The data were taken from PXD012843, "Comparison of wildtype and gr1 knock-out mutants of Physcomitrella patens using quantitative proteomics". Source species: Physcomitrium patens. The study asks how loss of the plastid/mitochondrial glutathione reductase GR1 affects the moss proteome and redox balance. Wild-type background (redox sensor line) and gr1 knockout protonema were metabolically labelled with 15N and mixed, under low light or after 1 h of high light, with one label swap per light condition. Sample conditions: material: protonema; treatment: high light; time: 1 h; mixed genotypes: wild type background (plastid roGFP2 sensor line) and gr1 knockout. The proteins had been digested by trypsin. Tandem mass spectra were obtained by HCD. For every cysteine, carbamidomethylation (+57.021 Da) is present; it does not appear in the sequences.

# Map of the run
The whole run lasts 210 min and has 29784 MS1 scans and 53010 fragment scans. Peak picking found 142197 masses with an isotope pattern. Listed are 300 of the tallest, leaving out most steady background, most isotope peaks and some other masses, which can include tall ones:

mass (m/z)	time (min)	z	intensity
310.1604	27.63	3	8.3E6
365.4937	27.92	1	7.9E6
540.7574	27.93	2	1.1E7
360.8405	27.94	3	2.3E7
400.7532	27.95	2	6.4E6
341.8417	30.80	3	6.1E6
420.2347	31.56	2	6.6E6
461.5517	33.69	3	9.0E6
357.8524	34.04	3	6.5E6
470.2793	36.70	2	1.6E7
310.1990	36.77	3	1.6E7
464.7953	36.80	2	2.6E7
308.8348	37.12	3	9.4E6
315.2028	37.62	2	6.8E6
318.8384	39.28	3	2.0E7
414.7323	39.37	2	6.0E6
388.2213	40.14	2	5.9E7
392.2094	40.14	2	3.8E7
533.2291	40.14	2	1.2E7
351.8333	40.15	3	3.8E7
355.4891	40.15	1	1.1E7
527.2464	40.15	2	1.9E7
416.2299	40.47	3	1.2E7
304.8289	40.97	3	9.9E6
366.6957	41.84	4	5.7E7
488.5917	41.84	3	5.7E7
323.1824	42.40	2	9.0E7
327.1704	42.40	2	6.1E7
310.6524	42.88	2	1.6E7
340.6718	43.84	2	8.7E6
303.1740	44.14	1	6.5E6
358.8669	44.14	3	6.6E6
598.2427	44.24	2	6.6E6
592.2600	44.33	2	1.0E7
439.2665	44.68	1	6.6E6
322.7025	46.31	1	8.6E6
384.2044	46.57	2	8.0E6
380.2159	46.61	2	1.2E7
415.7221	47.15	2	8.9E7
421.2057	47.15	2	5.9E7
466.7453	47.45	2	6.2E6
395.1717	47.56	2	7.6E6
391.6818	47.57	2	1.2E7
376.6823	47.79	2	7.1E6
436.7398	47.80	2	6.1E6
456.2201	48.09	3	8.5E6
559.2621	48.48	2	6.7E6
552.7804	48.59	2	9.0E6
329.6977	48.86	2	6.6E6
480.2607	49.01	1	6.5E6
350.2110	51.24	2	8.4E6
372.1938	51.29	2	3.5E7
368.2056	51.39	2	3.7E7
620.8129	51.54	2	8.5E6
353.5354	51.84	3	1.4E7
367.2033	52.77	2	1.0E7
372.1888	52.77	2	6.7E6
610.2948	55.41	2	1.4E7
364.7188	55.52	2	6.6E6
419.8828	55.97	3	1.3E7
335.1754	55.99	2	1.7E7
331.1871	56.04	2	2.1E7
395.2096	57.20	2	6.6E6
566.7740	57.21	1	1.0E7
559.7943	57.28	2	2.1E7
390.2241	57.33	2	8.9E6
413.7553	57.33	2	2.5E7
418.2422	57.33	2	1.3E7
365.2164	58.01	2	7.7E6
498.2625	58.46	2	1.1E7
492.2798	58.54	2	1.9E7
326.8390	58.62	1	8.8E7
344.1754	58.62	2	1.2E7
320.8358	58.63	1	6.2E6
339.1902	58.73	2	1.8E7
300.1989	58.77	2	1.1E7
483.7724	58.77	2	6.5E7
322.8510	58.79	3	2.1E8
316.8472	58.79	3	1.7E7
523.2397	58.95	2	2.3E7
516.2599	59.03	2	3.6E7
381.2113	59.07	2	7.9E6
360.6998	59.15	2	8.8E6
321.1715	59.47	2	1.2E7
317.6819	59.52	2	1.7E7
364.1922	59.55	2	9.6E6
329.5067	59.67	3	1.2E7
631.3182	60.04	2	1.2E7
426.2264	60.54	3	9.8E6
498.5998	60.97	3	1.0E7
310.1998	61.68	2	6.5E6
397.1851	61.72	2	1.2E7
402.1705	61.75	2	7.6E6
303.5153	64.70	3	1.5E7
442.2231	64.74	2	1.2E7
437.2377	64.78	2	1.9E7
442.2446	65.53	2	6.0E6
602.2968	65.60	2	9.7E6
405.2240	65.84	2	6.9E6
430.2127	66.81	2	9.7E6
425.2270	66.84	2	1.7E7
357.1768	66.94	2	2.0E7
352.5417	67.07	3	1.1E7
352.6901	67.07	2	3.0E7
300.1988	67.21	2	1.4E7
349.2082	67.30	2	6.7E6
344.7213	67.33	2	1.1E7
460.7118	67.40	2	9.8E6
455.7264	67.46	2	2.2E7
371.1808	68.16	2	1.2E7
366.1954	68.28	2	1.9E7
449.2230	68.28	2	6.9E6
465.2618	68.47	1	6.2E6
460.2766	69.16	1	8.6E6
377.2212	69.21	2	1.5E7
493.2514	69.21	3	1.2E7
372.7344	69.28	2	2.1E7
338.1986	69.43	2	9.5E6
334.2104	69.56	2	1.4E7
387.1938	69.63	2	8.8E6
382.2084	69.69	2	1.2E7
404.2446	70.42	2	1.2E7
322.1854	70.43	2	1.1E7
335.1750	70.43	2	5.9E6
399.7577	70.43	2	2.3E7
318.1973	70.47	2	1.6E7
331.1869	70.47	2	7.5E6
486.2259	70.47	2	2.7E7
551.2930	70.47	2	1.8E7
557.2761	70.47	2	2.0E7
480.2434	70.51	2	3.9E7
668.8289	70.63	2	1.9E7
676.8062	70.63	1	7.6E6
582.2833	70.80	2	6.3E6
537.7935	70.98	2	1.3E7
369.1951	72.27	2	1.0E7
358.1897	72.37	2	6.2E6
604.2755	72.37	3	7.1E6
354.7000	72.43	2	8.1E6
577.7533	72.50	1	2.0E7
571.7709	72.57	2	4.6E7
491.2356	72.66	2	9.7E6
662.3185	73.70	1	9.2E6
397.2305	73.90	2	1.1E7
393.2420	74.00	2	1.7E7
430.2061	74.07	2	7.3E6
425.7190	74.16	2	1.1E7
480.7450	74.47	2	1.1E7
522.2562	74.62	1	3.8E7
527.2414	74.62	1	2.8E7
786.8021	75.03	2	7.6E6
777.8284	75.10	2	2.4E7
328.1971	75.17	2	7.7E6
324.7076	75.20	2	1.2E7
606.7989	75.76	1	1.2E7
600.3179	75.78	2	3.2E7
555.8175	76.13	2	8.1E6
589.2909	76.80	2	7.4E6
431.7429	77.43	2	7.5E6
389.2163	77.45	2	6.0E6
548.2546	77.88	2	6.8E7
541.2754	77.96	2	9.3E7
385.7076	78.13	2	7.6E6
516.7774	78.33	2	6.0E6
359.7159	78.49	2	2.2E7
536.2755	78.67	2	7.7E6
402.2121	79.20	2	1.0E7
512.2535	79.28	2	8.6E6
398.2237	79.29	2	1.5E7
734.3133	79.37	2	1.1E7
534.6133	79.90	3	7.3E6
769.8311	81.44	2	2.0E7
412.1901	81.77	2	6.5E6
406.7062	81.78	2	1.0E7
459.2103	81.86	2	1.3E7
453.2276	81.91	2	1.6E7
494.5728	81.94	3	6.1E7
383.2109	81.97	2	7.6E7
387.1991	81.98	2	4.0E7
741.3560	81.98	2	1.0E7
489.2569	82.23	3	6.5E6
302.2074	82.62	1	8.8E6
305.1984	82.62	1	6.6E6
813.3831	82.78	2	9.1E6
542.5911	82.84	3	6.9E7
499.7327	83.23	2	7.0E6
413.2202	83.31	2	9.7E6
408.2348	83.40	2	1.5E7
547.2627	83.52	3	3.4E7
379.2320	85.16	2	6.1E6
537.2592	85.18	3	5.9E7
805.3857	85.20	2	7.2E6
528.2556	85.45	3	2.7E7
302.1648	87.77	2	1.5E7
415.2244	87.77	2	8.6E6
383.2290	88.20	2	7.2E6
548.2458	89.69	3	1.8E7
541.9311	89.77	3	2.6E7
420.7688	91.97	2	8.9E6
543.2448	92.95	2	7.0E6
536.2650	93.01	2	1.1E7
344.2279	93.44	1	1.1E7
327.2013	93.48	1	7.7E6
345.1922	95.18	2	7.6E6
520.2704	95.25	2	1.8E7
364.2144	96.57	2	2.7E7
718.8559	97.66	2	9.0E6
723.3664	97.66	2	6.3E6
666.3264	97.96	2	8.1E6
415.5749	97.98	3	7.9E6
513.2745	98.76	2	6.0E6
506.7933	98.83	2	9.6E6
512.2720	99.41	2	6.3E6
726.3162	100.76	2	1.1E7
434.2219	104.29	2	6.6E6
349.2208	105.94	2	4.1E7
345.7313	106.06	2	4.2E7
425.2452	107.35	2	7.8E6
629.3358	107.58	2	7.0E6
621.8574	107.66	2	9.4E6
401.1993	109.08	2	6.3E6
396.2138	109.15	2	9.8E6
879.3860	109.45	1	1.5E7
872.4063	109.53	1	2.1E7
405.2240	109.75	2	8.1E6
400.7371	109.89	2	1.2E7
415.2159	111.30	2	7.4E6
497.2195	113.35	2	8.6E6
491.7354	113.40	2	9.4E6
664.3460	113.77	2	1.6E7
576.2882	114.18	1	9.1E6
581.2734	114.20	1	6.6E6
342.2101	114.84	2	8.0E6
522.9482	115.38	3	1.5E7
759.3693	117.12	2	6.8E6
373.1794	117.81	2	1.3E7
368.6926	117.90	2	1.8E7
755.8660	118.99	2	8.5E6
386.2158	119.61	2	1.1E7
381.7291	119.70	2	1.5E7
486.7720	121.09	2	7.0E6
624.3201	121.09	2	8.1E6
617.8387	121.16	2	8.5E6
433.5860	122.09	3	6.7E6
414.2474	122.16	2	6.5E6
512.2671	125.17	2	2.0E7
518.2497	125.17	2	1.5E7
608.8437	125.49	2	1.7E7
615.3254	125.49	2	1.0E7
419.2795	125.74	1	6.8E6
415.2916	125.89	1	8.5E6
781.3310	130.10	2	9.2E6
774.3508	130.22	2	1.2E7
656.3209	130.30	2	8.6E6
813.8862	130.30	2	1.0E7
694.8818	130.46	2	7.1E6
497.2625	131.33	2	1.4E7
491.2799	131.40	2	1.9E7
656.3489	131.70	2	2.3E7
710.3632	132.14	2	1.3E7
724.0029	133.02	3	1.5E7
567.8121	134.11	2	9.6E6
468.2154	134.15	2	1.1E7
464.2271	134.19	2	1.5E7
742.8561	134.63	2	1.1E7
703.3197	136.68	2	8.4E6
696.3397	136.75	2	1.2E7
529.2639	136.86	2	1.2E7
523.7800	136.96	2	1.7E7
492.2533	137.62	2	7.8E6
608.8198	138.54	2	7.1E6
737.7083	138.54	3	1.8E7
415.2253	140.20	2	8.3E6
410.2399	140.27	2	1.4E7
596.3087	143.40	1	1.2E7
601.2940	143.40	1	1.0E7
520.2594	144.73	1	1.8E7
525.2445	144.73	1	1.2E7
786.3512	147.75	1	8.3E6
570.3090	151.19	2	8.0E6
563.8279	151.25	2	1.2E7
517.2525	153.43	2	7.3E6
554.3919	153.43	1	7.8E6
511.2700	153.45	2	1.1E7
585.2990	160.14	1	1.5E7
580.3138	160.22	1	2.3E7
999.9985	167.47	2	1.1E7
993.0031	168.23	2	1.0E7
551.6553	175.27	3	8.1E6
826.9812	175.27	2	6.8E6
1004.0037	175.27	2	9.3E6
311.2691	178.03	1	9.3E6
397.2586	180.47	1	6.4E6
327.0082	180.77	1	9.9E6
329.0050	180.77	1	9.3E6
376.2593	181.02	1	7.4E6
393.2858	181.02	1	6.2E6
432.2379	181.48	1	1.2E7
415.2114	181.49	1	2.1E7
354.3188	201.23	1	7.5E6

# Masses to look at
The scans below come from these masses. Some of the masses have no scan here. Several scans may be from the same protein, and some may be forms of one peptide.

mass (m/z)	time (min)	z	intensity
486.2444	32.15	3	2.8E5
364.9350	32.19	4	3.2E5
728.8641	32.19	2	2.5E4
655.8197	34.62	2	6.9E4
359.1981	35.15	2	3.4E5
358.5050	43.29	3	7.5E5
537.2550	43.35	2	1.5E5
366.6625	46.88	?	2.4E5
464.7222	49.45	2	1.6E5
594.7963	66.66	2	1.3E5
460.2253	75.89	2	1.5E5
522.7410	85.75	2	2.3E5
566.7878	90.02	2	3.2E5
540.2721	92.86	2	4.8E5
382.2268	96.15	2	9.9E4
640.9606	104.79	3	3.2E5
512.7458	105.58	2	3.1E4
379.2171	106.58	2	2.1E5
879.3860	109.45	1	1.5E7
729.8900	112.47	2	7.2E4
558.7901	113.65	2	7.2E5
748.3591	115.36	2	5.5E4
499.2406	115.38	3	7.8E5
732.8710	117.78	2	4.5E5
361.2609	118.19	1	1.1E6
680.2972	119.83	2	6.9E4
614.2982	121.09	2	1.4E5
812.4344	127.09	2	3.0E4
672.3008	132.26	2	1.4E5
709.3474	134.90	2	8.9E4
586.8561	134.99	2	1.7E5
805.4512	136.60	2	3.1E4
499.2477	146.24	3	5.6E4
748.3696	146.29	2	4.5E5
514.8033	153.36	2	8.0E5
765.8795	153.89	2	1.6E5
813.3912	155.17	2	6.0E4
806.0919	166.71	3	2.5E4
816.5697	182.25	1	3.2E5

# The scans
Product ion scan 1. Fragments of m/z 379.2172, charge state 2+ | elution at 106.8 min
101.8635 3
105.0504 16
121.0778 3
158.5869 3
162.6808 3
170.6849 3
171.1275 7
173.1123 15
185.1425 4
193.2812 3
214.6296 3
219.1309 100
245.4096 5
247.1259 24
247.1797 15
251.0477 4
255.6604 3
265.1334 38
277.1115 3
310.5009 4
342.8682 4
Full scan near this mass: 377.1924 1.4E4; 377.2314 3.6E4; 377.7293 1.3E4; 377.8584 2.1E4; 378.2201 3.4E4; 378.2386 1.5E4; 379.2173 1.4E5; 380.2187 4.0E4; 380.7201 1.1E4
Peak labels: nothing assigned
Best hit: not identified

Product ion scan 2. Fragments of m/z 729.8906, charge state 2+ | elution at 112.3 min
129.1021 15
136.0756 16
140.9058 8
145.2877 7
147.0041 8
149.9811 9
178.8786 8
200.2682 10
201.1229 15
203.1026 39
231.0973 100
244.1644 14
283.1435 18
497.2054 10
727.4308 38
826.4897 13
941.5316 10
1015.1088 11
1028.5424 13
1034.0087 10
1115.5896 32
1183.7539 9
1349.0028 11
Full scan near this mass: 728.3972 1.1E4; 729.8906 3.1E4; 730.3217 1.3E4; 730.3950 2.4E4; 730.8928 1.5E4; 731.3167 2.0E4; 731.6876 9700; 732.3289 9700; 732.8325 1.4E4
Peak labels: y2 at 244.1644, y7 at 727.4308, y8 at 826.4897, y9 at 941.5316, y10 at 1028.5424, y11 at 1115.5896, b2 at 231.0973, y1-18 at 129.1021, a2 at 203.1026, int. IS at 201.1229
Best hit: TEISSDVPATTLPK (confidence 0.99)

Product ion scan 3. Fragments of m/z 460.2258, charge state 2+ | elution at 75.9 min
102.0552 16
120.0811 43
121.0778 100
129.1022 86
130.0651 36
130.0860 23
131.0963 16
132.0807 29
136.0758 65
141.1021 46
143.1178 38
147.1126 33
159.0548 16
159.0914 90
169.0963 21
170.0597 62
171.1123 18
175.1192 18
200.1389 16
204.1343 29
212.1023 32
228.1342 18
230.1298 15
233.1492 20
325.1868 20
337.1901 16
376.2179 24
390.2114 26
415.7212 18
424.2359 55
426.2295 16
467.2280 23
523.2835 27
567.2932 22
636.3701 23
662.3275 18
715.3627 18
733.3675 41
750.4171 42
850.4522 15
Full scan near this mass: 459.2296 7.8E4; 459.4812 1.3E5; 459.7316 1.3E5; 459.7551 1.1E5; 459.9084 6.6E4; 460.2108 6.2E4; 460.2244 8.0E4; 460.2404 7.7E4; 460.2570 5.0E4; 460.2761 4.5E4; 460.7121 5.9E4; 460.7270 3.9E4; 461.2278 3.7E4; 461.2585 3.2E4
Peak labels: y1 at 147.1126, y2 at 204.1343, y3 at 390.2114, y6 at 662.3275, y7 at 733.3675, y1-18 at 129.1022, y1-17 at 130.0860, y7-18 at 715.3627, a2 at 230.1298, immonium W at 159.0914
Best hit: WANSAWGK (confidence 0.99)

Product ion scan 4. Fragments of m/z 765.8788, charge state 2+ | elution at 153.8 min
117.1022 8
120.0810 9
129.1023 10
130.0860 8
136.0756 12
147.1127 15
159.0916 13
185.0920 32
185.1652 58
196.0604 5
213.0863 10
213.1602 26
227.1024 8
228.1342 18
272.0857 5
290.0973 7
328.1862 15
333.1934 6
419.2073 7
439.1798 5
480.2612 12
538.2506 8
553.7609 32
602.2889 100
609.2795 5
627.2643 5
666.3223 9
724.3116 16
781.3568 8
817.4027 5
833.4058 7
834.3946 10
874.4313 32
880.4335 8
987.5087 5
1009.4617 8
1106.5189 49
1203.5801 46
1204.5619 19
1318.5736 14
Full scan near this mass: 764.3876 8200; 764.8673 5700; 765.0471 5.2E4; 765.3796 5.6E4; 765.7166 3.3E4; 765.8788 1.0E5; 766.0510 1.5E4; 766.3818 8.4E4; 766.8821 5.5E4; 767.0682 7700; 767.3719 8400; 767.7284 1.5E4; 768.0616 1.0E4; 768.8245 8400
Peak labels: y1 at 147.1127, y2 at 333.1934, y3 at 480.2612, y5 at 666.3223, y6 at 781.3568, y7 at 880.4335, y8 at 1009.4617, y9 at 1106.5189, y9(2+) at 553.7609, y10 at 1203.5801, y10(2+) at 602.2889, b2 at 213.1602, b3 at 328.1862, y1-18 at 129.1023, y1-17 at 130.0860, a2 at 185.1652, int. DP-28 at 185.0920, int. DP at 213.0863, int. PE at 227.1024, int. DPPE at 439.1798, int. PPEVD at 538.2506, int. PEVDAD at 627.2643, immonium F at 120.0810, immonium W at 159.0916
Best hit: IVDPPEVDADFWK (confidence 0.99)

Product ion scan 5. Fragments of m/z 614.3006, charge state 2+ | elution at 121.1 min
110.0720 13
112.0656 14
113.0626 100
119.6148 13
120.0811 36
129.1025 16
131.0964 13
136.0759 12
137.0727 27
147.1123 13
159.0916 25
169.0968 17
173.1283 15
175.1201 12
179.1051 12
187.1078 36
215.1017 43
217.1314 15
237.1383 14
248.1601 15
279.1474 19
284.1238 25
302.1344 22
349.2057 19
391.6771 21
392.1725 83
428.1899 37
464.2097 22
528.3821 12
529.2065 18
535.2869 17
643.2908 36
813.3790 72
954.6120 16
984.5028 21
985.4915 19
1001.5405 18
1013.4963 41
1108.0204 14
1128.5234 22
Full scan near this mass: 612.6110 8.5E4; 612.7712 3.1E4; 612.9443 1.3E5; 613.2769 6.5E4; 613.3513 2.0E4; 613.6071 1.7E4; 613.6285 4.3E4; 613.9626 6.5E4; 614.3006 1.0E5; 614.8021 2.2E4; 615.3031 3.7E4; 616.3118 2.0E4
Peak labels: y1 at 147.1123, y2 at 248.1601, y3 at 349.2057, y4 at 535.2869, y6 at 813.3790, y8 at 1013.4963, y9 at 1128.5234, b2 at 215.1017, b3 at 302.1344, y1-18 at 129.1025, b3-18 at 284.1238, a2 at 187.1078, immonium Y at 136.0759, immonium W at 159.0916
Best hit: VDSIDYWTTK (confidence 0.99)

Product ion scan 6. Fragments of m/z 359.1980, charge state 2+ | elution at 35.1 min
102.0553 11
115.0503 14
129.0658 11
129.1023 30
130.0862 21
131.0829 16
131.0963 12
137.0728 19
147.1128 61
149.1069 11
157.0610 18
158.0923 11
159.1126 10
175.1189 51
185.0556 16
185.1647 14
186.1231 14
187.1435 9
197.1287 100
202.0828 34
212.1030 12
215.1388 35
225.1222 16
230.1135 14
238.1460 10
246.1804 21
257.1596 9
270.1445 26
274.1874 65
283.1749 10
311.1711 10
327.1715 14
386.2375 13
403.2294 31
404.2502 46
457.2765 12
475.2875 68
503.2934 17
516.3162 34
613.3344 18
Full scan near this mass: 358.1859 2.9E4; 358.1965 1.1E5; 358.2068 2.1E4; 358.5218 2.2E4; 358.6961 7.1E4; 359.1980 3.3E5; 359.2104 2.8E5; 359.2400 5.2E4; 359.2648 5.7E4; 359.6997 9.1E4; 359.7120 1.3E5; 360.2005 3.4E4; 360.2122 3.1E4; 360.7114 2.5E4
Peak labels: y1 at 175.1189, y2 at 274.1874, y3 at 403.2294, y4 at 516.3162, b2 at 115.0503, b3 at 202.0828, y1-17 at 158.0923, y2-17 at 257.1596, immonium E at 102.0553
Best hit: GGSLEVR (confidence 0.80)

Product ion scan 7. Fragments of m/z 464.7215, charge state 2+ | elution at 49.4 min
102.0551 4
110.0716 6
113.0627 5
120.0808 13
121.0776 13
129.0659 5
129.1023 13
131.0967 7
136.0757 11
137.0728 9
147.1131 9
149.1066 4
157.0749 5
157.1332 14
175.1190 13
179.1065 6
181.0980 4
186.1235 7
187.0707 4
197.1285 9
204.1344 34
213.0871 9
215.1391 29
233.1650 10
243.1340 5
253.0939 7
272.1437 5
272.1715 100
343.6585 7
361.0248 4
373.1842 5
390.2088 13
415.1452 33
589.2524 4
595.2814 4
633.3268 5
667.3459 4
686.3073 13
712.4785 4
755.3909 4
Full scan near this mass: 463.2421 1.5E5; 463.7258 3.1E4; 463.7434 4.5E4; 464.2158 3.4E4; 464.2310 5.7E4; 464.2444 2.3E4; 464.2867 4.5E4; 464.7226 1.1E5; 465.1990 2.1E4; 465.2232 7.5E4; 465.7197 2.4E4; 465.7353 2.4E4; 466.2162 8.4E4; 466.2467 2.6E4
Peak labels: y1 at 175.1190, y2 at 272.1715, y5 at 589.2524, y6 at 686.3073, y6(2+) at 343.6585, b2 at 243.1340, a1 at 102.0551, a2 at 215.1391, int. PDSD at 415.1452
Best hit: ELPDSDPR (confidence 0.95)

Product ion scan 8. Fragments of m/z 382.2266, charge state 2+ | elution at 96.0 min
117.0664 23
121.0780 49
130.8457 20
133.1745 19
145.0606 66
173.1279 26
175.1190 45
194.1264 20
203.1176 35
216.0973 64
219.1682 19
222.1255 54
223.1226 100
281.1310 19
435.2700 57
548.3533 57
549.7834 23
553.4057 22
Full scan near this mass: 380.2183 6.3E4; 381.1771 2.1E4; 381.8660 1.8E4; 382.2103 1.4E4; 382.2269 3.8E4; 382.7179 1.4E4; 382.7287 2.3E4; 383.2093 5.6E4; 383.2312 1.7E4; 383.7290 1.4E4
Peak labels: y1 at 175.1190, y3 at 435.2700, y4 at 548.3533, b2 at 145.0606, b3 at 216.0973, a2 at 117.0664
Best hit: SGALLFR (confidence 0.90)

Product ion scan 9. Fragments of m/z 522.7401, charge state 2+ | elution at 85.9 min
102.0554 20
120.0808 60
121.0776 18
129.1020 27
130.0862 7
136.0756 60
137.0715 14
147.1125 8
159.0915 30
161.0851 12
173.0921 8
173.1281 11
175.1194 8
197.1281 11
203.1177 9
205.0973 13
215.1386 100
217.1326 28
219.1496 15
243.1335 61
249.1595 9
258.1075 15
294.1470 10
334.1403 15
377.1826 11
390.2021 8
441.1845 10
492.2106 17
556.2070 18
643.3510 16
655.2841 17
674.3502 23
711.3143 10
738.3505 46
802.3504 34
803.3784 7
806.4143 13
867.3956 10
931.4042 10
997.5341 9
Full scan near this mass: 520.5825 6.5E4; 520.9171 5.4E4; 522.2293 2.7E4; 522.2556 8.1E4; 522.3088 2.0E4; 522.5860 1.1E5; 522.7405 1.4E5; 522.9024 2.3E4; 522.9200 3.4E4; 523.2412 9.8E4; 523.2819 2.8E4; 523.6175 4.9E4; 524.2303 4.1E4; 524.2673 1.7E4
Peak labels: y1 at 147.1125, y2 at 294.1470, y3 at 441.1845, y4 at 556.2070, y5 at 655.2841, y6 at 802.3504, y7 at 931.4042, b2 at 243.1335, b3 at 390.2021, y1-18 at 129.1020, y1-17 at 130.0862, y3-64 at 377.1826, y4-64 at 492.2106, y6-64 at 738.3505, y7-64 at 867.3956, a2 at 215.1386, immonium E at 102.0554, immonium F at 120.0808
Best hit: LEFVDM[+15.9949]M[+15.9949]K (confidence 0.99)

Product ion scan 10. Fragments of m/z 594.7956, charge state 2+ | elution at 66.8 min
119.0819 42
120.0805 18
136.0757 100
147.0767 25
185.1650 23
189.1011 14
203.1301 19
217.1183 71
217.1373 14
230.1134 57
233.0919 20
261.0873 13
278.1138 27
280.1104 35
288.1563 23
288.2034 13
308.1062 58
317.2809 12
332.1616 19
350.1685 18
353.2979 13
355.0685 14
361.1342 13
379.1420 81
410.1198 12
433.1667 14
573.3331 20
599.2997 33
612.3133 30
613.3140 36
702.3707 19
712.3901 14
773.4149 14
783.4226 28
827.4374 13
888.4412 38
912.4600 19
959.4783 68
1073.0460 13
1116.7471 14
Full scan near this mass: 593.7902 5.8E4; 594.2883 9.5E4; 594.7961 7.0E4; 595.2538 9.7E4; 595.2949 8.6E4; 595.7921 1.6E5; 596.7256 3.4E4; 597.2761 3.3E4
Peak labels: y2 at 288.2034, y5 at 573.3331, y6 at 702.3707, y7 at 773.4149, y8 at 888.4412, y9 at 959.4783, b2 at 230.1134
Best hit: TQADAEGVEIR (confidence 0.99)
Probably co-isolated: YNEAIYSTTK, charge 2, m/z 595.29; its peaks: b2 at 278.1138, y5 at 599.2997, y6 at 712.3901, y7 at 783.4226, y8 at 912.4600

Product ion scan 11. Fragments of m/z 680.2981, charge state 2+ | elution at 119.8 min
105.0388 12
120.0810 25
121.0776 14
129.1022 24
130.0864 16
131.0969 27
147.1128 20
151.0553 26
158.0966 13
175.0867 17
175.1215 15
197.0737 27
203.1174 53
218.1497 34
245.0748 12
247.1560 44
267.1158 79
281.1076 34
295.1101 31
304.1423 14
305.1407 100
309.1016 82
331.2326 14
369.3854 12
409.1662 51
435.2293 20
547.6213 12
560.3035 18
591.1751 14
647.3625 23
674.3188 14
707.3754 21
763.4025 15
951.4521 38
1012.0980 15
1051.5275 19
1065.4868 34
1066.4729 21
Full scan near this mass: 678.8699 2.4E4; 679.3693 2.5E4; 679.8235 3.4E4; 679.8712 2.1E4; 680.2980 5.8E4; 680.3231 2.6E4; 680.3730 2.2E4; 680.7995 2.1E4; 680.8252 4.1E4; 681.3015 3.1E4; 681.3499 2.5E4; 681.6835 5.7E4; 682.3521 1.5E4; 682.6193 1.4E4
Peak labels: y1 at 147.1128, y2 at 218.1497, y3 at 331.2326, y5 at 560.3035, y6 at 707.3754, y8 at 951.4521, y9 at 1065.4868, b2 at 295.1101, y1-18 at 129.1022, y1-17 at 130.0864, a2 at 267.1158, immonium F at 120.0810
Best hit: M[+15.9949]FNDEFNDIAK (confidence 0.99)

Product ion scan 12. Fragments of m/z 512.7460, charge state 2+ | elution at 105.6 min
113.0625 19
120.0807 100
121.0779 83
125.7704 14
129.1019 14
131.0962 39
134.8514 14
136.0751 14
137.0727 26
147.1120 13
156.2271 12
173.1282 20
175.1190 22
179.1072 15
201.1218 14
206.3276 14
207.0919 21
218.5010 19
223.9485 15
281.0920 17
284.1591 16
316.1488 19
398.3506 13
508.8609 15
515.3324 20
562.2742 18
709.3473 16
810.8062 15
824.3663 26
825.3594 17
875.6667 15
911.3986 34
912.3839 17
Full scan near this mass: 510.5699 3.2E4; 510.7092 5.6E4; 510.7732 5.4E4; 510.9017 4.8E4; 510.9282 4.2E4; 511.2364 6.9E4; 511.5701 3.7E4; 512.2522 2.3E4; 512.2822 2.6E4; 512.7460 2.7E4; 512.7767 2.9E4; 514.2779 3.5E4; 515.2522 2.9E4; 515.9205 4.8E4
Peak labels: y1 at 175.1190, y4 at 562.2742, y5 at 709.3473, y6 at 824.3663, y7 at 911.3986, b2 at 201.1218, b3 at 316.1488, a2 at 173.1282, immonium F at 120.0807
Best hit: ISDFSWNR (confidence 0.99)

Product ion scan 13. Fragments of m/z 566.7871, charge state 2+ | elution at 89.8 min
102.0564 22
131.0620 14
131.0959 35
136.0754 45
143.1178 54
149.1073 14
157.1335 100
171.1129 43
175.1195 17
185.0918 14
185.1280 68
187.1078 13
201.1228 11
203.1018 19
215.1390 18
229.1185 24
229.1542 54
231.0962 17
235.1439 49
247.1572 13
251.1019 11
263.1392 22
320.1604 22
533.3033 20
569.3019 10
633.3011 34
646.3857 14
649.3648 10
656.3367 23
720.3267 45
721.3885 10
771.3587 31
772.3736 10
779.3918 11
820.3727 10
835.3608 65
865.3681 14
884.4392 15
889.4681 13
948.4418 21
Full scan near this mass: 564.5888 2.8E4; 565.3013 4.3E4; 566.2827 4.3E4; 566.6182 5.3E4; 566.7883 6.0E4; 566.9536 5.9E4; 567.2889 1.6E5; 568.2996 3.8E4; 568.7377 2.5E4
Peak labels: y1 at 175.1195, y5 at 633.3011, y6 at 720.3267, y7 at 835.3608, y8 at 948.4418, b2 at 185.1280, y5-64 at 569.3019, y6-64 at 656.3367, y7-64 at 771.3587, y8-64 at 884.4392, a2 at 157.1335
Best hit: ALIDSPDM[+15.9949]VR (confidence 0.99)

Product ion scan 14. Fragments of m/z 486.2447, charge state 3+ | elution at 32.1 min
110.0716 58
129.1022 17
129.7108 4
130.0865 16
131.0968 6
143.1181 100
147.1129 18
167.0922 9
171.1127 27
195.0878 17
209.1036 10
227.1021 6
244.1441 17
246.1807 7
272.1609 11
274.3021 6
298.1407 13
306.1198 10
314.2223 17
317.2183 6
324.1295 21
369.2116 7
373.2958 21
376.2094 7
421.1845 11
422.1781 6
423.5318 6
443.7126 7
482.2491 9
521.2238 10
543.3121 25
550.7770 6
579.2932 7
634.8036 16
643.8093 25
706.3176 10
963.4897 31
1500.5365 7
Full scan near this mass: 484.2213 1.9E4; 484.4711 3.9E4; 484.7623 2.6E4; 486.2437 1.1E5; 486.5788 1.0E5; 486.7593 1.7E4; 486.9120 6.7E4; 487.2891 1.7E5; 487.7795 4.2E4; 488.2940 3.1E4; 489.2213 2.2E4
Peak labels: y1 at 147.1129, y2 at 246.1807, y3 at 317.2183, y5 at 543.3121, y5(2+) at 272.1609, y7(2+) at 376.2094, y9 at 963.4897, y9(2+) at 482.2491, y10(2+) at 550.7770, y11(2+) at 579.2932, y12(2+) at 643.8093, b2 at 171.1127, b7 at 706.3176, y1-18 at 129.1022, y1-17 at 130.0865, y12-18(2+) at 634.8036, a2 at 143.1181, int. GH-28 at 167.0922, int. GH at 195.0878, int. AH at 209.1036, int. PE at 227.1021, int. PEA at 298.1407, int. EGH-18 at 306.1198, int. EGH at 324.1295, int. EGHP at 421.1845, immonium H at 110.0716
Best hit: AVEGHPDAHPEAVK (confidence 0.99)

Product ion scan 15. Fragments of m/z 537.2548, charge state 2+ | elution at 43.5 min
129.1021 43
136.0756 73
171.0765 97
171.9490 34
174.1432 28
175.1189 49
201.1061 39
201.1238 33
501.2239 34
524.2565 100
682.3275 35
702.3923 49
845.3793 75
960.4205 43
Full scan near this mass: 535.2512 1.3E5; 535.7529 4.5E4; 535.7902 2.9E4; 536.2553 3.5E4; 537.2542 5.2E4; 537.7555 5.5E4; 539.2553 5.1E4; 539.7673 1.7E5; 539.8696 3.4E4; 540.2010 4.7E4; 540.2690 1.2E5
Peak labels: y1 at 175.1189, y4 at 524.2565, y6 at 682.3275, y7 at 845.3793, y8 at 960.4205, a2 at 201.1238, immonium Y at 136.0756
Best hit: IDYSAPHDR (confidence 0.99)

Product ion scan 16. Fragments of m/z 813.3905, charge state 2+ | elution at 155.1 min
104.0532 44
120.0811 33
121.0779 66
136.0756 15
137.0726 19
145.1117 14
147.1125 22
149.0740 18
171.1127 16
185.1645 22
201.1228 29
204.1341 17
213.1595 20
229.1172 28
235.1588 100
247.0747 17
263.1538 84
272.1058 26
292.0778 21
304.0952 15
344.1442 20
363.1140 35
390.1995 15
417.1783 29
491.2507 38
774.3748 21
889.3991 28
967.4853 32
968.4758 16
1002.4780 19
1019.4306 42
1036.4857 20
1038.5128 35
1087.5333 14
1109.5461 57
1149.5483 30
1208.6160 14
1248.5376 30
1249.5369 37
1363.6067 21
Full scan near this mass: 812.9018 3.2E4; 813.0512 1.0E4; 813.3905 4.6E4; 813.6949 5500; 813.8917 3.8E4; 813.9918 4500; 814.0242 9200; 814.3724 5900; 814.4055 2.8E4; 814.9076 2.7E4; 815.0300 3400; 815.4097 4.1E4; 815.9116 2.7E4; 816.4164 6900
Peak labels: y1 at 147.1125, y9 at 1036.4857, b2 at 229.1172, b3 at 344.1442, b11-17 at 1248.5376, a2 at 201.1228, immonium F at 120.0811, b11-17 13C at 1249.5369
Best hit: VEDFVNEGDFLDVK (confidence 0.35)

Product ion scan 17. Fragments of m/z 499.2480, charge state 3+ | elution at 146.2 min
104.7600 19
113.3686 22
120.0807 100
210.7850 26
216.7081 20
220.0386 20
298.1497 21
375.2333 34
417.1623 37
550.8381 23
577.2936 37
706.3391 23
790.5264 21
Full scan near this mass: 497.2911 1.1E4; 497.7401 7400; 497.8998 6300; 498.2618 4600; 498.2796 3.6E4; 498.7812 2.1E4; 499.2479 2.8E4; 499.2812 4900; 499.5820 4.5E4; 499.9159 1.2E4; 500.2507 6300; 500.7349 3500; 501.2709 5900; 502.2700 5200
Peak labels: y3 at 375.2333, y5 at 577.2936, y6 at 706.3391, b4 at 417.1623, immonium F at 120.0807
Best hit: DTAEIIFESDVTR (confidence 0.90)

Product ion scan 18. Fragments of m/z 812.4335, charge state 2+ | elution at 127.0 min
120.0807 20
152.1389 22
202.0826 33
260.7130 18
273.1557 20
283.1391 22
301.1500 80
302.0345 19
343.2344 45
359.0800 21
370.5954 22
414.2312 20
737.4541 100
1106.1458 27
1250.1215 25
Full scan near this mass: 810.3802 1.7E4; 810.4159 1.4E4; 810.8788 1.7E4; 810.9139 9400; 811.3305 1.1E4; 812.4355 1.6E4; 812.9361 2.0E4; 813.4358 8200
Peak labels: y3 at 343.2344, y7 at 737.4541, b2 at 202.0826, b3 at 301.1500, b4 at 414.2312, b3-18 at 283.1391, a3 at 273.1557
Best hit: NSVLEQTDPPSIPVK (confidence 0.90)

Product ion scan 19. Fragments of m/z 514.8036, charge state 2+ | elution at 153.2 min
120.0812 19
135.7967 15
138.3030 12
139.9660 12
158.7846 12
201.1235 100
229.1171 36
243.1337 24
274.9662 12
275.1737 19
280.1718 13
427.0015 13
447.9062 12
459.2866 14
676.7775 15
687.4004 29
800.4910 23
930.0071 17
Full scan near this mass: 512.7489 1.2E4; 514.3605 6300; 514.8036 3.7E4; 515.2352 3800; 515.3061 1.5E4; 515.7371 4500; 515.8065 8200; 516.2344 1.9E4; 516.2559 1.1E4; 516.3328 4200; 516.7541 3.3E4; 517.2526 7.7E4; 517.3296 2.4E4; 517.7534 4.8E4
Peak labels: y3 at 275.1737, y5 at 459.2866, y7 at 687.4004, y8 at 800.4910, b2 at 229.1171, a2 at 201.1235, int. LE at 243.1337
Best hit: DILEVIAAGK (confidence 0.90)

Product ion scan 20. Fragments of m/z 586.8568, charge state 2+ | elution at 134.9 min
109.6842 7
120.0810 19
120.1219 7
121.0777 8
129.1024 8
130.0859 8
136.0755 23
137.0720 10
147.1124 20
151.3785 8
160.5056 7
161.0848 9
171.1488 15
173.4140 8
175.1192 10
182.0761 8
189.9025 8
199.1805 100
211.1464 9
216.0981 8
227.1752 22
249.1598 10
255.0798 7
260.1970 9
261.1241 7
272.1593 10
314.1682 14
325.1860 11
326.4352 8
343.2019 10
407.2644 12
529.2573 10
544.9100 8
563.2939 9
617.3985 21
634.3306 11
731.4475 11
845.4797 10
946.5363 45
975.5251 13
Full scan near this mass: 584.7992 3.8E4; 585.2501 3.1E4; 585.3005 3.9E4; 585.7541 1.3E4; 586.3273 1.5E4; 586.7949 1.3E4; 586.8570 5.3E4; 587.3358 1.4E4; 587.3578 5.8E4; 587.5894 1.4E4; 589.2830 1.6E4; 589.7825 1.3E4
Peak labels: y1 at 147.1124, y2 at 260.1970, y3 at 407.2644, y5 at 617.3985, y6 at 731.4475, y7 at 845.4797, y8 at 946.5363, b2 at 227.1752, y1-18 at 129.1024, y1-17 at 130.0859, a2 at 199.1805, int. TN at 216.0981, int. NPI at 325.1860, immonium F at 120.0810
Best hit: LITNNPIFLK (confidence 0.99)

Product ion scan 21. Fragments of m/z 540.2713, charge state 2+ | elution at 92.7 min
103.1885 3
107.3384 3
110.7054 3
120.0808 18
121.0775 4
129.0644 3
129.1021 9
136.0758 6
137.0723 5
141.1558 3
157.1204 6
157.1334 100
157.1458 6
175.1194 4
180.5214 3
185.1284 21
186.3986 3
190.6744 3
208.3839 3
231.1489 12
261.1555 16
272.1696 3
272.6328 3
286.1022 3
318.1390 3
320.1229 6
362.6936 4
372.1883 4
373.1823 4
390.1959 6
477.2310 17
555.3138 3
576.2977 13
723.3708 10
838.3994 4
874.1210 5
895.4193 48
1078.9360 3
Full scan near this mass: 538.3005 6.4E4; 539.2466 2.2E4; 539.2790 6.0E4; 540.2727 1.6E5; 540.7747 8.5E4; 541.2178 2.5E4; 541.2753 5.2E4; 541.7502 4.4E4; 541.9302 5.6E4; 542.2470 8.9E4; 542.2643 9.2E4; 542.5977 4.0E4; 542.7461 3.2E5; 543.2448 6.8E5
Peak labels: y2 at 261.1555, y3 at 390.1959, y4 at 477.2310, y5 at 576.2977, y6 at 723.3708, y7 at 838.3994, y8 at 895.4193, b2 at 185.1284, y1-18 at 129.1021, y3-18 at 372.1883, a2 at 157.1334, int. GDF at 320.1229, immonium F at 120.0808
Best hit: AIGDFVSENK (confidence 0.99)

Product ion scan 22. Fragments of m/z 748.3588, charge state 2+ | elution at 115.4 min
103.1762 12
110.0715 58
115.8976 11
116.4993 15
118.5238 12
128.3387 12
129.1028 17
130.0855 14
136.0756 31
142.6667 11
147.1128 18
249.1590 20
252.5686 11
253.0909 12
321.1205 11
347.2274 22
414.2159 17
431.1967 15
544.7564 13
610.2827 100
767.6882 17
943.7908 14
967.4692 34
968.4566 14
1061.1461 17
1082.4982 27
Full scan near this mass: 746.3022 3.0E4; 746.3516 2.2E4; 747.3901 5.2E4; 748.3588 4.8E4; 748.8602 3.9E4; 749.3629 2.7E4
Peak labels: y1 at 147.1128, y3 at 347.2274, y9 at 967.4692, y10 at 1082.4982, y11(2+) at 610.2827, b3 at 414.2159, y1-18 at 129.1028, y1-17 at 130.0855, a2 at 249.1590, int. HD at 253.0909, immonium H at 110.0715, immonium Y at 136.0756
Best hit: YLHDGDFSVDSLK (confidence 0.90)

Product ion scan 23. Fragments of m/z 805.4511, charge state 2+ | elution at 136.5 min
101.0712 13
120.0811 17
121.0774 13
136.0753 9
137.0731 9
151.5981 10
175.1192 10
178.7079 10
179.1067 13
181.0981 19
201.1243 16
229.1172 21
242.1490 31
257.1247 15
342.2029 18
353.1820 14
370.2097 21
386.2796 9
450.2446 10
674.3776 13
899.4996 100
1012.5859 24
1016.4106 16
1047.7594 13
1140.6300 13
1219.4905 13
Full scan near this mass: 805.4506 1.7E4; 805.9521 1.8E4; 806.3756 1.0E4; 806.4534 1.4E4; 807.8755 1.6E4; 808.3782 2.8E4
Peak labels: y1 at 175.1192, y6 at 674.3776, y8 at 899.4996, y8(2+) at 450.2446, y9 at 1012.5859, y10 at 1140.6300, b2 at 229.1172, b3 at 342.2029, a2 at 201.1243, int. LQ at 242.1490, int. QQ at 257.1247, int. LQQ at 370.2097, immonium Q at 101.0712
Best hit: EVLQQLPQDTVALR (confidence 0.99)

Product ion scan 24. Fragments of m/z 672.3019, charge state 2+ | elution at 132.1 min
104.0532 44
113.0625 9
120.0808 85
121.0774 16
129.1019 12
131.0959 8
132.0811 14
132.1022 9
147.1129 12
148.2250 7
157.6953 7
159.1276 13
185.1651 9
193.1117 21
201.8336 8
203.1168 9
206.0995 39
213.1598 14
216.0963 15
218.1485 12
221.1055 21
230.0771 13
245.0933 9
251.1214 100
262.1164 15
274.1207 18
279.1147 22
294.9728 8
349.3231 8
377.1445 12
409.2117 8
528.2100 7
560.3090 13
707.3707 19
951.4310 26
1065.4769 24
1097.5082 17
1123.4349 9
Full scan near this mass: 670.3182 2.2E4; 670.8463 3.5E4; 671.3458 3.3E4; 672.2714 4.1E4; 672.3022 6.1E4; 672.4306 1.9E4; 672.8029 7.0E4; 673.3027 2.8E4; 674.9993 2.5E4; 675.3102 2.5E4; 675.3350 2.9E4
Against scan 11, this peptide measures about 15.99 Da lighter. The peaks in common include scan 11's y1, y2, y5, y6, y8 and y9. Moved by the same mass: scan 11's b2 to 279.1147.
Peak labels: y1 at 147.1129, y2 at 218.1485, y5 at 560.3090, y6 at 707.3707, y8 at 951.4310, y9 at 1065.4769, b2 at 279.1147, y1-18 at 129.1019, a2 at 251.1214, int. ND at 230.0771, int. FN at 262.1164, int. FND at 377.1445, immonium M at 104.0532, immonium F at 120.0808
Best hit: MFNDEFNDIAK (confidence 0.99)

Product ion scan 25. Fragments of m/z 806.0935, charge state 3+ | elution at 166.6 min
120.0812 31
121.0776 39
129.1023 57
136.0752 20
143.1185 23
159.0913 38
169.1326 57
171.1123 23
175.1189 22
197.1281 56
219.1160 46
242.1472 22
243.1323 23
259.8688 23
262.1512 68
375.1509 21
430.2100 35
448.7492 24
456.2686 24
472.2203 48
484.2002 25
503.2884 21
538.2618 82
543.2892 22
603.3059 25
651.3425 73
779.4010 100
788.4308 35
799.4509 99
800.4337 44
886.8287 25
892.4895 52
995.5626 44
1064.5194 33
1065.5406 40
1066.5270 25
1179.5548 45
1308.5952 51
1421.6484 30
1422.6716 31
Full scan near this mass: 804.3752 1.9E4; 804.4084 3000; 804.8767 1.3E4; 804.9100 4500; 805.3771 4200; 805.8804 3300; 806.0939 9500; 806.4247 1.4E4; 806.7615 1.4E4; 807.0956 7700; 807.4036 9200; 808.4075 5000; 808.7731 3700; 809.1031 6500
Peak labels: y1 at 175.1189, y2 at 262.1512, y4 at 538.2618, y5 at 651.3425, y6 at 779.4010, y7 at 892.4895, y9 at 1064.5194, y10 at 1179.5548, y11 at 1308.5952, b7 at 799.4509, b8(2+) at 448.7492, b9 at 995.5626, b2-18(2+) at 120.0812, int. PV-28 at 169.1326, int. PV at 197.1281, int. QI at 242.1472, int. LE at 243.1323, int. QPFG at 430.2100, int. PFGQI at 543.2892
Best hit: KQPFGQIPVLEDGDIQIFESR (confidence 0.99)

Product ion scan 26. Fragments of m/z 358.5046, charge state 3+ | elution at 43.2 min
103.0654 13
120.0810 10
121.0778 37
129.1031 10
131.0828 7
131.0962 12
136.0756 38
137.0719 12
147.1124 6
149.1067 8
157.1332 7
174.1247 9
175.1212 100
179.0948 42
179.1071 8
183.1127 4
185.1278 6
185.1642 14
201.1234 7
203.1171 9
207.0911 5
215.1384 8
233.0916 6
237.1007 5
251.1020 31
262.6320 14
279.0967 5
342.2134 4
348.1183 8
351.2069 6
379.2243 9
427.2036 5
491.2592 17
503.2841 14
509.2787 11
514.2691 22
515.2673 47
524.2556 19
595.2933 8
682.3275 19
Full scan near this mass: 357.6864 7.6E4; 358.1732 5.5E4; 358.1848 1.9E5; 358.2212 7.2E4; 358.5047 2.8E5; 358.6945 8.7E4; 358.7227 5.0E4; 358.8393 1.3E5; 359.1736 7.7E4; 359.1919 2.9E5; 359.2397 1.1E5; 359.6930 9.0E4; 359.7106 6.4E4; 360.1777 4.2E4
Same neutral mass as scan 15, in a different charge state and at about the same time. Recurring here: scan 15's y1, y4 and y6.
Peak labels: y1 at 175.1212, y3 at 427.2036, y4 at 524.2556, y4(2+) at 262.6320, y5 at 595.2933, y6 at 682.3275, a2 at 201.1234, immonium Y at 136.0756
Best hit: IDYSAPHDR (confidence 0.99)

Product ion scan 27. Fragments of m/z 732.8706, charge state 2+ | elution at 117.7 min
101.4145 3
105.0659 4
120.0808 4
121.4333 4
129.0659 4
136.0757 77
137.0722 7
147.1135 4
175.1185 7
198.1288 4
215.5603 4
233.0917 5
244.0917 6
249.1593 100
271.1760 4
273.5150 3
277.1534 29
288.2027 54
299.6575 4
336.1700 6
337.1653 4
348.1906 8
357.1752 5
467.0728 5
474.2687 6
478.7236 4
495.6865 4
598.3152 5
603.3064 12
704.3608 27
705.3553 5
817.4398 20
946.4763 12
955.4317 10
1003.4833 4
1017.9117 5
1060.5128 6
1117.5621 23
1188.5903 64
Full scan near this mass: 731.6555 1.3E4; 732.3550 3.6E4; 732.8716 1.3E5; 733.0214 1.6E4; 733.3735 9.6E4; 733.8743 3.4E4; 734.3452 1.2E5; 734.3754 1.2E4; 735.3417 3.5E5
Peak labels: y1 at 175.1185, y2 at 288.2027, y4 at 474.2687, y5 at 603.3064, y6 at 704.3608, y7 at 817.4398, y8 at 946.4763, y9 at 1060.5128, y10 at 1117.5621, y11 at 1188.5903, b2 at 277.1534, b3 at 348.1906, y2-17 at 271.1760, a2 at 249.1593, int. AG at 129.0659, int. NE at 244.0917, int. NEL at 357.1752, immonium Y at 136.0757
Best hit: YIAGNELTEADIR (confidence 0.99)

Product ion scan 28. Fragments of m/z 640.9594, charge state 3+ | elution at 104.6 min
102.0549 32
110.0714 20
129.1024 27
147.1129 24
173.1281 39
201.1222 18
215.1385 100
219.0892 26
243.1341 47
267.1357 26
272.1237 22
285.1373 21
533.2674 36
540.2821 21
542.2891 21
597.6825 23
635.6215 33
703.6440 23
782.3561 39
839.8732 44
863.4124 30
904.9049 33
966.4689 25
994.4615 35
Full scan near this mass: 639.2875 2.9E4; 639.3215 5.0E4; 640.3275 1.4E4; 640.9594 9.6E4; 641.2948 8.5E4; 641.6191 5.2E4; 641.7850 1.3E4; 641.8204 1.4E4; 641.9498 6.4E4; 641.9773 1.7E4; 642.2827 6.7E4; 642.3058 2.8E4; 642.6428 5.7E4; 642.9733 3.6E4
Peak labels: y1 at 147.1129, y8 at 863.4124, y14(2+) at 782.3561, y15(2+) at 839.8732, b2 at 243.1341, y1-18 at 129.1024, y2-17 at 201.1222, a2 at 215.1385, int. DGV at 272.1237, int. FH at 285.1373, immonium E at 102.0549, immonium H at 110.0714
Best hit: LEDGVEFHMTADEQTAK (confidence 0.90)

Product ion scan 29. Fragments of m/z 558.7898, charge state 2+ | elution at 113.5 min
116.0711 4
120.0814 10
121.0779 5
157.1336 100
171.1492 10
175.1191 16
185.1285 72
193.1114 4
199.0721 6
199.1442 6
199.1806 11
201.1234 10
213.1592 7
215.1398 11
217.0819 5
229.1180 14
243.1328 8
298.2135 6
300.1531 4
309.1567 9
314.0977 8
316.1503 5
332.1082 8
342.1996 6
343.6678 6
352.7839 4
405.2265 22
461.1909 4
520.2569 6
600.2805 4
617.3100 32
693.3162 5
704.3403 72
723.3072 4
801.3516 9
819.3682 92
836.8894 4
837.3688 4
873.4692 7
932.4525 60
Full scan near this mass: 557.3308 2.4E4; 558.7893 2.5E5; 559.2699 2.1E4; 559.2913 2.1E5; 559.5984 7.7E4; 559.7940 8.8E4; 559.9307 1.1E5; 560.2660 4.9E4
Compared with scan 13, the neutral mass is about 15.99 Da lighter. Shared peaks include scan 13's b2 and y1. Shifted by that mass: that scan's y5 to 617.3100, y6 to 704.3403, y7 to 819.3682, y8 to 932.4525.
Peak labels: y1 at 175.1191, y3 at 405.2265, y4 at 520.2569, y5 at 617.3100, y5(2+) at 309.1567, y6 at 704.3403, y7 at 819.3682, y8 at 932.4525, b2 at 185.1285, b3 at 298.2135, y5-17 at 600.2805, y5-18(2+) at 300.1531, y6-18(2+) at 343.6678, y7-18 at 801.3516, a2 at 157.1336, int. ID-28 at 201.1234, int. ID at 229.1180, int. IDS at 316.1503
Best hit: ALIDSPDMVR (confidence 0.99)

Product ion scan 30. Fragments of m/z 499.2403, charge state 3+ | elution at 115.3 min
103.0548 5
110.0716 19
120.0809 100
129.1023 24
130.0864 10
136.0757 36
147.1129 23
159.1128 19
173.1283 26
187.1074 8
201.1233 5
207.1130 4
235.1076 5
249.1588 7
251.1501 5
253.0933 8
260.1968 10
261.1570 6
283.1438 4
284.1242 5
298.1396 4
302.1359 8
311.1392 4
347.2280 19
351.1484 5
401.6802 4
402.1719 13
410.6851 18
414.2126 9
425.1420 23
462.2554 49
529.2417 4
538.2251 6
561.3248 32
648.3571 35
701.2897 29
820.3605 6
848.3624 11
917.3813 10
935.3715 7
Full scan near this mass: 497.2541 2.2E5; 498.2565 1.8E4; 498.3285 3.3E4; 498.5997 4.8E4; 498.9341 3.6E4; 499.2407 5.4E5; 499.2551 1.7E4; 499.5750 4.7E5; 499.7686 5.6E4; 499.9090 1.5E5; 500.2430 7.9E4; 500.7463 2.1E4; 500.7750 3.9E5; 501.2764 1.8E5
The same neutral mass as scan 22, in a different charge state and at about the same time. Recurring here: that scan's b3, y1 and y3.
Peak labels: y1 at 147.1129, y2 at 260.1968, y3 at 347.2280, y4 at 462.2554, y5 at 561.3248, y6 at 648.3571, b3 at 414.2126, b4 at 529.2417, b6 at 701.2897, b6(2+) at 351.1484, b7 at 848.3624, y1-18 at 129.1023, y1-17 at 130.0864, b8-18 at 917.3813, a2 at 249.1588, a7 at 820.3605, int. SV-28 at 159.1128, int. SL-28 at 173.1283, int. SV at 187.1074, int. SL at 201.1233, int. FS-28 at 207.1130, int. FS at 235.1076, int. LH at 251.1501, int. HD at 253.0933, int. SVD-18 at 284.1242, int. SVD at 302.1359, int. HDGD at 425.1420, immonium H at 110.0716, immonium F at 120.0809, immonium Y at 136.0757
Best hit: YLHDGDFSVDSLK (confidence 0.99)

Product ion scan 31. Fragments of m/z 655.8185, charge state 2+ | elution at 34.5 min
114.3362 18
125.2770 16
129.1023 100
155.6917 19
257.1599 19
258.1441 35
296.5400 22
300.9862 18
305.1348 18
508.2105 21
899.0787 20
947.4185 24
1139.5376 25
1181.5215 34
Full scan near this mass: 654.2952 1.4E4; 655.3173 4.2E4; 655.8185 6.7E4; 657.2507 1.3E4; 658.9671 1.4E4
Peak labels: y8 at 947.4185, y10 at 1181.5215, y1-18 at 129.1023, y2-18 at 257.1599, y2-17 at 258.1441
Best hit: KAYEDAEVEQK picked at isotope +1 (confidence 0.60)

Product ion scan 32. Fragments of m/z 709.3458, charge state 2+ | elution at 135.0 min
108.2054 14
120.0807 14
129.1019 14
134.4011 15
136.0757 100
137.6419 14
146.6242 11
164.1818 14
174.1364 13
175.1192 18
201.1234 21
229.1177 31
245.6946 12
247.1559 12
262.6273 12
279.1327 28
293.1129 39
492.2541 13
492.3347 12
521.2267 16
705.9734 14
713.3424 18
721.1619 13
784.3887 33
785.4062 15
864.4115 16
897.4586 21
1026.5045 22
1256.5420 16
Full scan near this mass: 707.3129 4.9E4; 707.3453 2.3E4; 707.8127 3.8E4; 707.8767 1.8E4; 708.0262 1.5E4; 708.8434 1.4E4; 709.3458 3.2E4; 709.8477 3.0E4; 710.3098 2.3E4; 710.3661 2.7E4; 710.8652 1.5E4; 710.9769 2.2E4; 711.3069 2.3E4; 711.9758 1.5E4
Peak labels: y7 at 713.3424, y8 at 784.3887, y9 at 897.4586, y10 at 1026.5045, b2 at 229.1177, b4 at 521.2267, y1-18 at 129.1019, a2 at 201.1234, int. YE at 293.1129, immonium Y at 136.0757
Best hit: DLYEIASTGYTGK (confidence 0.90)

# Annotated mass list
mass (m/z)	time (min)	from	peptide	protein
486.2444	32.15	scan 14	AVEGHPDAHPEAVK	Uncharacterized protein (A9TVT2)
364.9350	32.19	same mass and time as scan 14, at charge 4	AVEGHPDAHPEAVK	Uncharacterized protein (A9TVT2)
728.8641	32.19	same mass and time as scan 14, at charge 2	AVEGHPDAHPEAVK	Uncharacterized protein (A9TVT2)
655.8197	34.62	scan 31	KAYEDAEVEQK picked at isotope +1 (uncertain)	Large ribosomal subunit protein eL14 domain-containing protein (A0A7I4CKJ0), if the peptide is right
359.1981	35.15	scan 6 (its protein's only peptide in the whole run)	GGSLEVR (uncertain)	UDP-glucuronate 4-epimerase (A0A7I4C034), if the peptide is right (rests on one peptide)
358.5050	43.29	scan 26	IDYSAPHDR	GST C-terminal domain-containing protein (A0A7I4ASA6)
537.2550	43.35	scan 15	IDYSAPHDR	GST C-terminal domain-containing protein (A0A7I4ASA6)
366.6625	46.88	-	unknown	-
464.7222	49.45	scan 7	ELPDSDPR	Tyrosinase copper-binding domain-containing protein (A0A2K1K1L4)
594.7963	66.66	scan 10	TQADAEGVEIR	Translation initiation factor IF-2, chloroplastic (A0A2K1L9I7)
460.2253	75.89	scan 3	WANSAWGK	Large ribosomal subunit protein eL14 domain-containing protein (A0A7I4CKJ0)
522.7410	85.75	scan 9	LEFVDM[+15.9949]M[+15.9949]K	GSTF1
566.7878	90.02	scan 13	ALIDSPDM[+15.9949]VR	Large ribosomal subunit protein eL14 domain-containing protein (A0A7I4CKJ0)
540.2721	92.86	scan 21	AIGDFVSENK	Protein disulfide-isomerase (A0A2K1IN50)
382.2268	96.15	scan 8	SGALLFR	Outer envelope pore protein 37, chloroplastic (A0A2K1ICQ5)
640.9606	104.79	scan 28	LEDGVEFHMTADEQTAK	Protein disulfide-isomerase (A0A2K1IN50)
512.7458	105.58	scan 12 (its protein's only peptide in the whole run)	ISDFSWNR	Histone-binding protein RBBP4-like N-terminal domain-containing protein (A9RJC1) (rests on one peptide)
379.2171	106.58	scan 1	unknown	-
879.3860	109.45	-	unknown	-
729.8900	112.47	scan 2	TEISSDVPATTLPK	Outer envelope pore protein 37, chloroplastic (A0A2K1ICQ5)
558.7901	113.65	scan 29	ALIDSPDMVR	Large ribosomal subunit protein eL14 domain-containing protein (A0A7I4CKJ0)
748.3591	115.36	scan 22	YLHDGDFSVDSLK	Protein disulfide-isomerase (A0A2K1IN50)
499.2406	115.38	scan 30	YLHDGDFSVDSLK	Protein disulfide-isomerase (A0A2K1IN50)
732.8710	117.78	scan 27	YIAGNELTEADIR	GST C-terminal domain-containing protein (A0A7I4ASA6)
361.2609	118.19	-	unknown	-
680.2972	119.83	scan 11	M[+15.9949]FNDEFNDIAK	GST C-terminal domain-containing protein (A0A7I4ASA6)
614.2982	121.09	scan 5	VDSIDYWTTK	ERD4-related membrane protein (A0A2K1K1T5)
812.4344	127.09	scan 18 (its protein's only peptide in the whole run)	NSVLEQTDPPSIPVK	Methionine aminopeptidase 2 (A9RMQ4) (rests on one peptide)
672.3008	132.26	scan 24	MFNDEFNDIAK	GST C-terminal domain-containing protein (A0A7I4ASA6)
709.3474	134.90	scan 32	DLYEIASTGYTGK	GST C-terminal domain-containing protein (A0A7I4ASA6)
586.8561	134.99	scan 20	LITNNPIFLK	ndhH
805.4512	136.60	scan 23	EVLQQLPQDTVALR	Translation initiation factor IF-2, chloroplastic (A0A2K1L9I7)
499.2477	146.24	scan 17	DTAEIIFESDVTR	Protein disulfide-isomerase (A0A2K1IN50)
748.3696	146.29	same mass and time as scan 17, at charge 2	DTAEIIFESDVTR	Protein disulfide-isomerase (A0A2K1IN50)
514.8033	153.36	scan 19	DILEVIAAGK	Uncharacterized protein (A0A2K1L9W1)
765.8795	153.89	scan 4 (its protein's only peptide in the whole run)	IVDPPEVDADFWK	Sugar phosphate transporter domain-containing protein (A0A2K1IW69) (rests on one peptide)
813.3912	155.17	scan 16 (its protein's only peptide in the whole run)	VEDFVNEGDFLDVK (only a guess)	polyribonucleotide nucleotidyltransferase (A0A2K1KFQ2), if the peptide is right (rests on one peptide)
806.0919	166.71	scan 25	KQPFGQIPVLEDGDIQIFESR	GSTF1
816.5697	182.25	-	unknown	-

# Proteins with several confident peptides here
- Scans 2 and 8: 2 peptides of Outer envelope pore protein 37, chloroplastic (LOC112277960, A0A2K1ICQ5). These scans cover residues 125-138 and 294-300 of its 308 residues.
- Scans 3, 13 and 29: 2 peptides of Large ribosomal subunit protein eL14 domain-containing protein (LOC112277028, A0A7I4CKJ0). These scans cover residues 36-45 and 85-92 of its 167 residues. Scan 31 may belong here too.
- Scans 9 and 25: 2 peptides of glutathione transferase (GSTF1, A9SCV0). These scans cover residues 31-38 and 49-69 of its 219 residues.
- Scans 10 and 23: 2 peptides of Translation initiation factor IF-2, chloroplastic (LOC112289389, A0A2K1L9I7). These scans cover residues 903-916 and 953-963 of its 1104 residues.
- Scans 11, 15, 24, 26, 27 and 32: 4 peptides of GST C-terminal domain-containing protein (LOC112291309, A0A7I4ASA6). These scans cover residues 371-383, 408-418, 483-495 and 569-577 of its 585 residues.
- Scans 17, 21, 22, 28 and 30: 4 peptides of Protein disulfide-isomerase (LOC112275022, A0A2K1IN50). These scans cover residues 216-232, 264-273, 283-295 and 365-377 of its 572 residues.